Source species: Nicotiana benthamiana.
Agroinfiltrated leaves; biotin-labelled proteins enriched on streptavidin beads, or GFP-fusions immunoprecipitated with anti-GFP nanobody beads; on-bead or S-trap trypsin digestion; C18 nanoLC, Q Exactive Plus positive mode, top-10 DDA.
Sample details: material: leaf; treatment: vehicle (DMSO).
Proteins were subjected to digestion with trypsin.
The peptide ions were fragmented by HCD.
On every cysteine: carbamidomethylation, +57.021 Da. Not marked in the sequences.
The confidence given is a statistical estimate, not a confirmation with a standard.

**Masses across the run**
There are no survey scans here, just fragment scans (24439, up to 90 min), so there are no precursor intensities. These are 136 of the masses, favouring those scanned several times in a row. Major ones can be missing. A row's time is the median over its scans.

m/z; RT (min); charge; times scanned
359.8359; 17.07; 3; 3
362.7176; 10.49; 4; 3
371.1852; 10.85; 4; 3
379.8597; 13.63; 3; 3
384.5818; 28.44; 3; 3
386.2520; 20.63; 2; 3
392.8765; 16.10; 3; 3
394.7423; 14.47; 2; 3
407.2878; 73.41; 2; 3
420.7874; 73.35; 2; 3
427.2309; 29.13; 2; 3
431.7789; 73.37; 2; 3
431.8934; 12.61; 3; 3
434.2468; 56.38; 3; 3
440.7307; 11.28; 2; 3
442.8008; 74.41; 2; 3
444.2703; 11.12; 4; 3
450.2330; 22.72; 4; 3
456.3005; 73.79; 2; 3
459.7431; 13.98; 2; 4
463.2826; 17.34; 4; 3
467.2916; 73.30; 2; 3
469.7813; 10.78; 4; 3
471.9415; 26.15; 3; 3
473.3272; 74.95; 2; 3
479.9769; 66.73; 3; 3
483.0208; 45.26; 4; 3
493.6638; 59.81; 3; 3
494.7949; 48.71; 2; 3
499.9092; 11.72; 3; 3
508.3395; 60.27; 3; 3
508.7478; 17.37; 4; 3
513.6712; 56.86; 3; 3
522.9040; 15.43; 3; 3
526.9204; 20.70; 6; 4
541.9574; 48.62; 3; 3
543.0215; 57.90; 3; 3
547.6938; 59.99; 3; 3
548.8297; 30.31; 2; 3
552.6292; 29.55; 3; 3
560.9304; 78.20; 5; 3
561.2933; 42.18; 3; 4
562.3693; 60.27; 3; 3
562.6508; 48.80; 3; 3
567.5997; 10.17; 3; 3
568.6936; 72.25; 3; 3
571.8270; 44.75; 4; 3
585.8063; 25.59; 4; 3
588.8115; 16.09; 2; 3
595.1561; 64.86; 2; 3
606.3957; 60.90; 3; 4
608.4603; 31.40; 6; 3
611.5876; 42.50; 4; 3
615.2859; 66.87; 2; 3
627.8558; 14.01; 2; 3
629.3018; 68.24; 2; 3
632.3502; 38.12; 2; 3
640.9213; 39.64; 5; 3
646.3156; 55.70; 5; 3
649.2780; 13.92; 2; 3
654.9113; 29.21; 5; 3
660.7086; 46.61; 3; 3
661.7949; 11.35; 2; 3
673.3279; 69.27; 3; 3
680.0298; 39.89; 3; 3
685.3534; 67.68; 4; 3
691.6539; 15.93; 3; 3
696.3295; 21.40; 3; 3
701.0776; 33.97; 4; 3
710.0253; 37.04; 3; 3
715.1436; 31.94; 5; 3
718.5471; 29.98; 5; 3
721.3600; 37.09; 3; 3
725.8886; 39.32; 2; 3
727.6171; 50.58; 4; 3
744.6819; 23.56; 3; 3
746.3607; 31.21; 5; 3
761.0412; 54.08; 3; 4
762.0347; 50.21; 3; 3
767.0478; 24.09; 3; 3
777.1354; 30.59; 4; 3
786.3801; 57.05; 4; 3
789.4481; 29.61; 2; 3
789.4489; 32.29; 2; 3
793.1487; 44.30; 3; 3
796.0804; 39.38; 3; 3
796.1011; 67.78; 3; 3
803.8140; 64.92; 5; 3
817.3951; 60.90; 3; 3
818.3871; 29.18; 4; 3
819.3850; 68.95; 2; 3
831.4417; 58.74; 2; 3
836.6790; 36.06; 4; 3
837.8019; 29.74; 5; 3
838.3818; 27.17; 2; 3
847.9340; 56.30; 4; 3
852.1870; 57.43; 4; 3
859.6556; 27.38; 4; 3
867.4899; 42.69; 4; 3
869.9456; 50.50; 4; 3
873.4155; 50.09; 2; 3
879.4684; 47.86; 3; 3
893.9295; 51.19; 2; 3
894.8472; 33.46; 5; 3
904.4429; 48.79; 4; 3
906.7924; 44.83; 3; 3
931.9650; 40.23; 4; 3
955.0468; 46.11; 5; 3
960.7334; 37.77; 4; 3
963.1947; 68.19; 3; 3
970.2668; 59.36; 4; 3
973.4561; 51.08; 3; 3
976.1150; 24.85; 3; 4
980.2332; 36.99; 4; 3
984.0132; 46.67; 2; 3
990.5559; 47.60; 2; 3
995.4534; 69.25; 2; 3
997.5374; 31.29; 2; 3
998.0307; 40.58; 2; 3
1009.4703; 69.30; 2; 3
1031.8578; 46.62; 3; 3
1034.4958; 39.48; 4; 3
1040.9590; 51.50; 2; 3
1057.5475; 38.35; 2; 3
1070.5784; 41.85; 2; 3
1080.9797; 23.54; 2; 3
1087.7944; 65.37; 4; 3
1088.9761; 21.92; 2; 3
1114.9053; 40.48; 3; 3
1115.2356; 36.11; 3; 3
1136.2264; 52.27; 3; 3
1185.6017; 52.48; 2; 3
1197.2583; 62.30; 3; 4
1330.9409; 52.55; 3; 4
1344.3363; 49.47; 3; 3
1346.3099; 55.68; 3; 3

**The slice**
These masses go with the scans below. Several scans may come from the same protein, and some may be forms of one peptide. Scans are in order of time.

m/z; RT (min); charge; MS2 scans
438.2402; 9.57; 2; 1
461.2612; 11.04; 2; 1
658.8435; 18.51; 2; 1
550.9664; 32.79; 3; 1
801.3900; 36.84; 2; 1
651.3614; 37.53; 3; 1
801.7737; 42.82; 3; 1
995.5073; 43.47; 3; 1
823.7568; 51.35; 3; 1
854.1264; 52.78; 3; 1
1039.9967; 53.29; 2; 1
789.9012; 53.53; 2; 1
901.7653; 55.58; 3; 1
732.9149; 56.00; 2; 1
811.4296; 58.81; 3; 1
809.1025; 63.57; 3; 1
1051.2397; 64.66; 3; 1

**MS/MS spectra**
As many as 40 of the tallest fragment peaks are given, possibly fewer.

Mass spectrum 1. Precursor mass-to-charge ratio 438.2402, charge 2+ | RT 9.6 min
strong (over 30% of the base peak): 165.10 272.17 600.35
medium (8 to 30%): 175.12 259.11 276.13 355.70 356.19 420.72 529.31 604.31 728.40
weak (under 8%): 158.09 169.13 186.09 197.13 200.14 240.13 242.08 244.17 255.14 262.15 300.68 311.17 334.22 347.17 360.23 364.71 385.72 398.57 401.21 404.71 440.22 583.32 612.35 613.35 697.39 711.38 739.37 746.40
Rank 1: FQAKEPR
Estimated probability: 99%
Source protein: aminocyclopropanecarboxylate oxidase (NbACO2b, A0A8J9SKY7, Nicotiana benthamiana)
Identified fragments: {"158.09": "y1-NH3", "175.12": "y1", "200.14": "internal AK", "255.14": "y2-NH3", "259.11": "b2-NH3", "272.17": "y2", "276.13": "b2", "300.68": "y5(2+)", "347.17": "b3", "355.70": "y6-H2O(2+)", "356.19": "y6-NH3(2+)", "364.71": "y6(2+)", "401.21": "y3", "529.31": "y4", "583.32": "y5-NH3", "600.35": "y5", "604.31": "b5", "711.38": "y6-NH3", "728.40": "y6"}

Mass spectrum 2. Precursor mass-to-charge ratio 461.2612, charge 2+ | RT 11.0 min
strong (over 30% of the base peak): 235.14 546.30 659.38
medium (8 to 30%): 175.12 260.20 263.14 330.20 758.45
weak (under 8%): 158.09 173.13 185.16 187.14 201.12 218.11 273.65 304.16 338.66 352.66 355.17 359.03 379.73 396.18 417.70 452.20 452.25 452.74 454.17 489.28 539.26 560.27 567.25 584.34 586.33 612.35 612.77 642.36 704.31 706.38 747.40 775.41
Rank 1: YVLGGKER
Estimated probability: 95%
Source protein: MLP-like protein 43 (A0A5B9Y6Q5, Nicotiana benthamiana)
Identified fragments: {"158.09": "y1-NH3", "175.12": "y1", "235.14": "a2", "263.14": "b2", "273.65": "y5(2+)", "304.16": "y2", "330.20": "y6(2+)", "379.73": "y7(2+)", "452.74": "parent-NH3(2+)", "489.28": "y4", "546.30": "y5", "642.36": "y6-NH3", "659.38": "y6", "747.40": "b7", "758.45": "y7"}

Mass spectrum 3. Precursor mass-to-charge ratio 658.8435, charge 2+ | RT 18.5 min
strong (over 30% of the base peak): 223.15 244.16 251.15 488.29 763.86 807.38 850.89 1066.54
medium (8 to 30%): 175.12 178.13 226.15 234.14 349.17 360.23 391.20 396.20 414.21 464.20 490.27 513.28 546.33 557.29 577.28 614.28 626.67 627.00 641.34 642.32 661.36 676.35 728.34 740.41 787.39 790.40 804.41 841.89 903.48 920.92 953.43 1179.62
Rank 1: HIYVQVIDDSK
Estimated probability: 99%
Source protein: Large ribosomal subunit protein uL18c (LOC104248729, A0A1U7YGV0, Nicotiana sylvestris)
Identified fragments: {"223.15": "a2", "234.14": "y2", "251.15": "b2", "349.17": "y3", "391.20": "internal YVQ", "396.20": "b3-H2O", "414.21": "b3", "464.20": "y4", "490.27": "internal YVQV", "513.28": "b4", "577.28": "y5", "641.34": "b5", "676.35": "y6", "740.41": "b6", "787.39": "y7-NH3", "804.41": "y7", "903.48": "y8", "1066.54": "y9", "1179.62": "y10"}

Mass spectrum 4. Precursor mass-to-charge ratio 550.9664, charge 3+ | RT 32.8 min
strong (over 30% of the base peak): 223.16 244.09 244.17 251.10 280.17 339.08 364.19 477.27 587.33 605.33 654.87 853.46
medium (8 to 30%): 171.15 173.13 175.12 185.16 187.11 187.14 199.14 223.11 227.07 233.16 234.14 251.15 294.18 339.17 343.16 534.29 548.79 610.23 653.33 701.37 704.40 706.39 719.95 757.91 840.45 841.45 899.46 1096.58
Rank 1: DQVVLDKFNGIQFK
Estimated probability: 99%
Source protein: AAA-ATPase At3g50940 (LOC107777233, A0A1S3YKD5, Nicotiana tabacum)
Identified fragments: {"227.07": "b2-NH3", "244.09": "b2", "294.18": "y2", "343.16": "b3", "548.79": "y9(2+)", "605.33": "y10(2+)", "654.87": "y11(2+)", "704.40": "y12(2+)", "706.39": "y6", "853.46": "y7", "1096.58": "y9"}

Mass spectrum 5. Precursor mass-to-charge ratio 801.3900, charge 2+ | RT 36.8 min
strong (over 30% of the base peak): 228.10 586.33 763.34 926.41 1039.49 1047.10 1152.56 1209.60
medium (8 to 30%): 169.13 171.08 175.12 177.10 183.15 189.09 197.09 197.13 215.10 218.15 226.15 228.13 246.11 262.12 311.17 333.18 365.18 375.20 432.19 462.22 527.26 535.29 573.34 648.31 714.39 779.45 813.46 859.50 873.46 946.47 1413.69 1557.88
Rank 1: STGFGLIYDSVEN(+0.98)AK
Estimated probability: 99%
Source protein: 40S ribosomal protein S24 (LOC104237075, A0A1U7XRC3, Nicotiana sylvestris)
Identified fragments: {"171.08": "b2-H2O", "189.09": "b2", "218.15": "y2", "228.10": "b3-H2O", "246.11": "b3", "262.12": "internal GFG", "333.18": "y3", "375.20": "internal GFGL", "432.19": "b5-H2O", "462.22": "y4", "648.31": "y6", "763.34": "y7", "926.41": "y8", "1039.49": "y9", "1152.56": "y10", "1209.60": "y11", "1413.69": "y13"}

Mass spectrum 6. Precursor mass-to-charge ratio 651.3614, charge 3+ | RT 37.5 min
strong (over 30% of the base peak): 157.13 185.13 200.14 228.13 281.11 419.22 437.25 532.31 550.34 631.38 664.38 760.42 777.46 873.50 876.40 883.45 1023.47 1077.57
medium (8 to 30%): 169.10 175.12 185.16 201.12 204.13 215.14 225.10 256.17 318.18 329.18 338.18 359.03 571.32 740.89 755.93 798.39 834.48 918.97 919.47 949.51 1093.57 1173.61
Rank 1: HSIVINLGDQLEVITNGK as its M+2 isotope
Estimated probability: 99%
Source protein: aminocyclopropanecarboxylate oxidase (NbACO2b, A0A8J9SKY7, Nicotiana benthamiana)
Identified fragments: {"200.14": "internal IN-CO", "201.12": "internal SI", "204.13": "y2", "215.14": "internal IT", "225.10": "b2", "228.13": "internal IN", "318.18": "y3", "329.18": "internal ITN", "338.18": "b3", "419.22": "y4", "437.25": "b4", "532.31": "y5", "550.34": "b5", "631.38": "y6", "664.38": "b6", "760.42": "y7", "777.46": "b7", "834.48": "b8", "873.50": "y8", "949.51": "b9", "1077.57": "b10", "1173.61": "y11"}

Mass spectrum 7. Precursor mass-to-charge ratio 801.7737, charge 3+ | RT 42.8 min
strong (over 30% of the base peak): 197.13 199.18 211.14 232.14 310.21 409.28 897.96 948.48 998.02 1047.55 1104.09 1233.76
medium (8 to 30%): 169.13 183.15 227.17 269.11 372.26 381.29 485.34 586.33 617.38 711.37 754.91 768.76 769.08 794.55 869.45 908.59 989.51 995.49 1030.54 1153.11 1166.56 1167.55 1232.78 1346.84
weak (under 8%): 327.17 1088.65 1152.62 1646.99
Rank 1: VPIVVTGNDFSTLYAPLIRDGR
Estimated probability: 40%
Identified fragments: {"169.13": "a2", "183.15": "internal PI-CO", "197.13": "b2", "199.18": "internal LI-CO", "211.14": "internal PI", "227.17": "internal LI", "232.14": "y2", "310.21": "b3", "381.29": "a4", "409.28": "b4", "754.91": "y13(2+)", "869.45": "y15(2+)", "897.96": "y16(2+)", "948.48": "y17(2+)", "989.51": "y18-NH3(2+)", "998.02": "y18(2+)", "1047.55": "y19(2+)", "1104.09": "y20(2+)", "1152.62": "y21(2+)", "1153.11": "y21(2+) M+1"}

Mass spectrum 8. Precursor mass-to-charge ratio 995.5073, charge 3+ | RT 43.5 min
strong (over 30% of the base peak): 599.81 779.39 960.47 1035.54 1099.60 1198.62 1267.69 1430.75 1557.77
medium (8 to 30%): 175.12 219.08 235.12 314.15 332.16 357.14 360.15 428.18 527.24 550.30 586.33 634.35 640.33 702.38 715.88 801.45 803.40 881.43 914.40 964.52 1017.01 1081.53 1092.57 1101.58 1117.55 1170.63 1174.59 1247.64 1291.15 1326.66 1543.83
Rank 1: MSIASFYNPGSDAVIYPAPELLEKENK as its M+1 isotope
Estimated probability: 45%
Not ruled out: MSLASFYNPGSDAVIYPAPELLEKENK as its M+1 isotope (45%)
Source protein: aminocyclopropanecarboxylate oxidase (NbACO2b, A0A8J9SKY7, Nicotiana benthamiana)
Identified fragments, taking the likeliest candidate: {"219.08": "b2", "314.15": "b3-H2O", "332.16": "b3", "357.14": "internal PGSD", "428.18": "internal PGSDA", "527.24": "internal PGSDAV", "550.30": "y9(2+)", "634.35": "y11(2+)", "715.88": "y12(2+)", "914.40": "b8", "1035.54": "y19(2+)", "1092.57": "y20(2+)", "1099.60": "y9", "1170.63": "y10", "1247.64": "y22(2+)", "1267.69": "y11", "1291.15": "y23(2+)", "1326.66": "y24(2+)", "1430.75": "y12", "1543.83": "y13"}

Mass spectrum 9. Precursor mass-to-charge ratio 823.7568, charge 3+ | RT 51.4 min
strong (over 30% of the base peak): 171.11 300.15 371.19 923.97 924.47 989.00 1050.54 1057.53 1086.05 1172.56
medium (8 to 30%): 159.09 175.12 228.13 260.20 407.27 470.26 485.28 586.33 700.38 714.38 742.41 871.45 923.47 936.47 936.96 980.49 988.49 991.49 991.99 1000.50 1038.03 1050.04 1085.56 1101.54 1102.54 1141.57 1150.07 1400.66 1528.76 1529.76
Rank 1: GLEAVQTEIKDLDWESTFFLK
Estimated probability: 99%
Source protein: aminocyclopropanecarboxylate oxidase (NbACO2b, A0A8J9SKY7, Nicotiana benthamiana)
Identified fragments: {"159.09": "imm. W", "171.11": "b2", "228.13": "internal VQ", "260.20": "y2", "300.15": "b3", "371.19": "b4", "407.27": "y3", "470.26": "b5", "742.41": "y6", "871.45": "y7", "924.47": "b9-NH3", "936.47": "y15(2+)", "991.49": "y16-H2O(2+)", "991.99": "y16-NH3(2+)", "1000.50": "y16(2+)", "1050.04": "y17(2+)", "1050.54": "y17(2+) M+1", "1057.53": "y8", "1085.56": "y18(2+)", "1086.05": "y18(2+) M+1", "1150.07": "y19(2+)", "1172.56": "y9", "1400.66": "y11", "1528.76": "y12", "1529.76": "y12 M+1"}

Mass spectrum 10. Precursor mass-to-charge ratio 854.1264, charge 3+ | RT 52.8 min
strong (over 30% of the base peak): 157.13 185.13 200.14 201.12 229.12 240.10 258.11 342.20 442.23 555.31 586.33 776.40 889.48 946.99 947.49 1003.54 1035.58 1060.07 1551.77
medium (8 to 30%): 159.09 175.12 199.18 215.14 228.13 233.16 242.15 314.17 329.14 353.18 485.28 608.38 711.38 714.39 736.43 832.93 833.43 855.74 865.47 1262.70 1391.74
Rank 1: LAEQLLDLLCENLGLEQGYLKK
Estimated probability: 99%
Source protein: aminocyclopropanecarboxylate oxidase (NbACO2b, A0A8J9SKY7, Nicotiana benthamiana)
Identified fragments: {"157.13": "a2", "185.13": "b2", "200.14": "internal NL-CO", "201.12": "internal LD-CO", "228.13": "internal NL", "229.12": "internal LD", "240.10": "internal EQ-H2O", "242.15": "internal QL", "258.11": "internal EQ", "314.17": "b3", "329.14": "internal AEQ", "342.20": "internal LLD", "442.23": "b4", "555.31": "b5", "608.38": "y5", "736.43": "y6", "776.40": "y13(2+)", "832.93": "y14(2+)", "833.43": "y14(2+) M+1", "865.47": "y7", "889.48": "y15(2+)", "946.99": "y16(2+)", "947.49": "y16(2+) M+1", "1003.54": "y17(2+)", "1035.58": "y9", "1060.07": "y18(2+)", "1262.70": "y11", "1391.74": "y12", "1551.77": "y13"}

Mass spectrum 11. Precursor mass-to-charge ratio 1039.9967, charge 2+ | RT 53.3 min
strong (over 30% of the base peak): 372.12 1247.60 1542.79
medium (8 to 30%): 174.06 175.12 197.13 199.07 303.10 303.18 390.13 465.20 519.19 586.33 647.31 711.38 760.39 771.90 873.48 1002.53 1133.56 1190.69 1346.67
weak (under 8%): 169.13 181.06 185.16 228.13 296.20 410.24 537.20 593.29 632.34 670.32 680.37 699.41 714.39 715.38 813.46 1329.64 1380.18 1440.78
Rank 1: (+42.01)-MESFPVVNMELLNTEQR
Estimated probability: 99%
Source protein: a variant or close relative of aminocyclopropanecarboxylate oxidase (NbACO2b, A0A8J9SKY7, Nicotiana benthamiana)
Identified fragments: {"169.13": "internal PV-CO", "174.06": "b1", "175.12": "y1", "197.13": "internal PV", "228.13": "internal LN", "296.20": "internal PVV", "303.10": "b2", "303.18": "y2", "372.12": "b3-H2O", "390.13": "b3", "410.24": "internal PVVN", "519.19": "b4-H2O", "537.20": "b4", "647.31": "y5", "670.32": "internal PVVNME", "760.39": "y6", "771.90": "y13(2+)", "873.48": "y7", "1002.53": "y8", "1133.56": "y9", "1247.60": "y10", "1329.64": "y11-NH3", "1346.67": "y11", "1542.79": "y13"}

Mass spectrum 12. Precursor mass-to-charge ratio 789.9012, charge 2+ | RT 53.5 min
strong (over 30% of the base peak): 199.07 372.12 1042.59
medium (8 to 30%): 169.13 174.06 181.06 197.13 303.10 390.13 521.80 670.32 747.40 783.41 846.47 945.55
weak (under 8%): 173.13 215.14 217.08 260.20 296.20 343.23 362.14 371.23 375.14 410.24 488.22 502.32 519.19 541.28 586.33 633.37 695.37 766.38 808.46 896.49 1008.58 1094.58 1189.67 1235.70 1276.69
Rank 1: (+42.01)-MESFPVVNMELLK
Estimated probability: 99%
Source protein: aminocyclopropanecarboxylate oxidase (NbACO2b, A0A8J9SKY7, Nicotiana benthamiana)
Identified fragments: {"169.13": "internal PV-CO", "174.06": "b1", "197.13": "internal PV", "199.07": "internal ES-H2O", "217.08": "internal ES", "260.20": "y2", "296.20": "internal PVV", "303.10": "b2", "362.14": "a3", "372.12": "b3-H2O", "390.13": "b3", "410.24": "internal PVVN", "488.22": "internal NMEL", "502.32": "y4", "519.19": "b4-H2O", "521.80": "y9(2+)", "541.28": "internal PVVNM", "586.33": "y10-H2O(2+)", "633.37": "y5", "670.32": "internal PVVNME", "747.40": "y6", "846.47": "y7", "945.55": "y8", "1042.59": "y9", "1189.67": "y10", "1276.69": "y11"}

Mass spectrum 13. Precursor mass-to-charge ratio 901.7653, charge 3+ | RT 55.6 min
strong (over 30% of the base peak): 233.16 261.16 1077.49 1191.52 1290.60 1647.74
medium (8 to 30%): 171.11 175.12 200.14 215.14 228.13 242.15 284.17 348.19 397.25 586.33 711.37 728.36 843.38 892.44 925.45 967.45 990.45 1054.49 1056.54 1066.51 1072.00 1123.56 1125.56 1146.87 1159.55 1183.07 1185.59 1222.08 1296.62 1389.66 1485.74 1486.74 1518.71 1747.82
Rank 1: LFSPTTYFVEEVVNSFDESDLHK
Estimated probability: 99%
Source protein: a variant or close relative of Sucrose-phosphate synthase (LOC104224363, A0A1U7WAN7, Nicotiana sylvestris)
Identified fragments: {"233.16": "a2", "261.16": "b2", "284.17": "y2", "348.19": "b3", "397.25": "y3", "728.36": "y6", "843.38": "y7", "990.45": "y8", "1056.54": "b9", "1077.49": "y9", "1185.59": "b10", "1191.52": "y10", "1222.08": "y21(2+)", "1290.60": "y11", "1296.62": "b11-H2O", "1389.66": "y12", "1518.71": "y13", "1647.74": "y14"}

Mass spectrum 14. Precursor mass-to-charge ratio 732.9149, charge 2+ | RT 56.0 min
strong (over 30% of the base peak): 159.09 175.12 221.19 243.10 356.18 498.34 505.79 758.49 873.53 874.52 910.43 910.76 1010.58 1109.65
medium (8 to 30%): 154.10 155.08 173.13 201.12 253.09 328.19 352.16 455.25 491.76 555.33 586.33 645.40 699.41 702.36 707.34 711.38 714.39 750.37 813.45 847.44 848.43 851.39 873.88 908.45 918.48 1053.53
Rank 1: (+42.01)-AEIVHDLFPLIR
Estimated probability: 99%
Source protein: 2-hydroxyisoflavanone dehydratase-like (LOC104224045, A0A1U7WGY7, Nicotiana sylvestris)
Identified fragments: {"175.12": "y1", "243.10": "b2", "253.09": "internal HD", "328.19": "a3", "352.16": "internal VHD", "356.18": "b3", "455.25": "b4", "498.34": "y4", "505.79": "y8(2+)", "555.33": "y9(2+)", "645.40": "y5", "707.34": "b6", "758.49": "y6", "873.53": "y7", "1010.58": "y8", "1109.65": "y9"}

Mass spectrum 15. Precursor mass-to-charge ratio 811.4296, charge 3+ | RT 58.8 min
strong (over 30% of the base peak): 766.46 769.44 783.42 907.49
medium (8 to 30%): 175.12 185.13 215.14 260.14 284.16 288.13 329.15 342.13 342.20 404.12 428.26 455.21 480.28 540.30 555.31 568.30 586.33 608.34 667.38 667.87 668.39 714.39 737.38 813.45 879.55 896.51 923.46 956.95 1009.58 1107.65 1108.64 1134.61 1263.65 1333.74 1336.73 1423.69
Relative to scan 10, this peptide measures about 128.09 Da lighter. Shared peaks include scan 10's b2 and b5. Shifted by that mass: that scan's y5 to 480.28 (y4 here), y6 to 608.34 (y5 here), y7 to 737.38 (y6 here), y9 to 907.49 (y8 here), y11 to 1134.61 (y10 here).
Rank 1: LAEQLLDLLCENLGLEQGYLK
Estimated probability: 99%
Source protein: aminocyclopropanecarboxylate oxidase (NbACO2b, A0A8J9SKY7, Nicotiana benthamiana)
Identified fragments: {"185.13": "b2", "329.15": "internal AEQ", "342.20": "internal LLD", "404.12": "internal CEN", "480.28": "y4", "555.31": "b5", "608.34": "y5", "668.39": "b6", "737.38": "y6", "783.42": "b7", "896.51": "b8", "907.49": "y8", "1009.58": "b9", "1134.61": "y10", "1263.65": "y11", "1423.69": "y12"}

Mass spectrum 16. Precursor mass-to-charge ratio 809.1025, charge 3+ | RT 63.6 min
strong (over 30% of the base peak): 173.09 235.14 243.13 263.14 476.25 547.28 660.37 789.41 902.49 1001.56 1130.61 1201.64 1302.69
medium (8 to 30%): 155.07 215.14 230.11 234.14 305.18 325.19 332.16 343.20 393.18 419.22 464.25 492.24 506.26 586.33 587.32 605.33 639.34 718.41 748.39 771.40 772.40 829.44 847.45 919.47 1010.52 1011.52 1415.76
Rank 1: no reliable match

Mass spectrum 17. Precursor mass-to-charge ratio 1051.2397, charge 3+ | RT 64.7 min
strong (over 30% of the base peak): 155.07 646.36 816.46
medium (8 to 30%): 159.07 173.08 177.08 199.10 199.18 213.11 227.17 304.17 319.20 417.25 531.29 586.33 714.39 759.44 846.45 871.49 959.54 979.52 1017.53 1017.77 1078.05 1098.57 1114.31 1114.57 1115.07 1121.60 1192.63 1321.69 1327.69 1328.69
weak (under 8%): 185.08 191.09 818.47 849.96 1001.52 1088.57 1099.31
Rank 1: GVFINPAFIEPFGLTLIEAAAYGLPMVATK as its M+1 isotope
Estimated probability: 90%
Source protein: Sucrose-phosphate synthase (LOC104224363, A0A1U7WAN7, Nicotiana sylvestris)
Identified fragments: {"304.17": "b3", "319.20": "y3", "417.25": "b4", "531.29": "b5", "646.36": "y6", "759.44": "y7", "816.46": "y8", "846.45": "b8", "959.54": "b9", "979.52": "y9", "1088.57": "b10", "1121.60": "y11", "1192.63": "y12", "1321.69": "y13"}

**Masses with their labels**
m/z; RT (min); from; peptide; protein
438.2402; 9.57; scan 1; FQAKEPR; NbACO2b
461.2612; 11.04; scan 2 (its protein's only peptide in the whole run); YVLGGKER; MLP-like protein 43 (A0A5B9Y6Q5) (rests on one peptide)
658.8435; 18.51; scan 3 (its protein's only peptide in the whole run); HIYVQVIDDSK; Large ribosomal subunit protein uL18c (A0A1U7YGV0) (rests on one peptide)
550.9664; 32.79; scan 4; DQVVLDKFNGIQFK; AAA-ATPase At3g50940 (A0A1S3YKD5)
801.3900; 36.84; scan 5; STGFGLIYDSVEN(+0.98)AK; 40S ribosomal protein S24 (A0A1U7XRC3)
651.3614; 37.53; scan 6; HSIVINLGDQLEVITNGK as its M+2 isotope; NbACO2b
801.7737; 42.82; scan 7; VPIVVTGNDFSTLYAPLIRDGR (only a guess); -
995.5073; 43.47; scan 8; MSIASFYNPGSDAVIYPAPELLEKENK as its M+1 isotope (I or L uncertain); NbACO2b
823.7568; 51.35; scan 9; GLEAVQTEIKDLDWESTFFLK; NbACO2b
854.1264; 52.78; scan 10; LAEQLLDLLCENLGLEQGYLKK; NbACO2b
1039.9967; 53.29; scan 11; (+42.01)-MESFPVVNMELLNTEQR; a variant or close relative of NbACO2b
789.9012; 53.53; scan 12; (+42.01)-MESFPVVNMELLK; NbACO2b
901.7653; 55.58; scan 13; LFSPTTYFVEEVVNSFDESDLHK; a variant or close relative of Sucrose-phosphate synthase (A0A1U7WAN7)
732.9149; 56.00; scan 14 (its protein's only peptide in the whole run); (+42.01)-AEIVHDLFPLIR; 2-hydroxyisoflavanone dehydratase-like (A0A1U7WGY7) (rests on one peptide)
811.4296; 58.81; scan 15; LAEQLLDLLCENLGLEQGYLK; NbACO2b
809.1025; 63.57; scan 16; unlabelled; -
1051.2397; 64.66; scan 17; GVFINPAFIEPFGLTLIEAAAYGLPMVATK as its M+1 isotope; Sucrose-phosphate synthase (A0A1U7WAN7)

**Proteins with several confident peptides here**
- Scans 1, 6, 8, 9, 10, 11, 12 and 15: 8 peptides of aminocyclopropanecarboxylate oxidase (NbACO2b, A0A8J9SKY7, Nicotiana benthamiana) or of its close relatives.
- Scans 13 and 17: 2 peptides of Sucrose-phosphate synthase (LOC104224363, A0A1U7WAN7, Nicotiana sylvestris) or of its close relatives.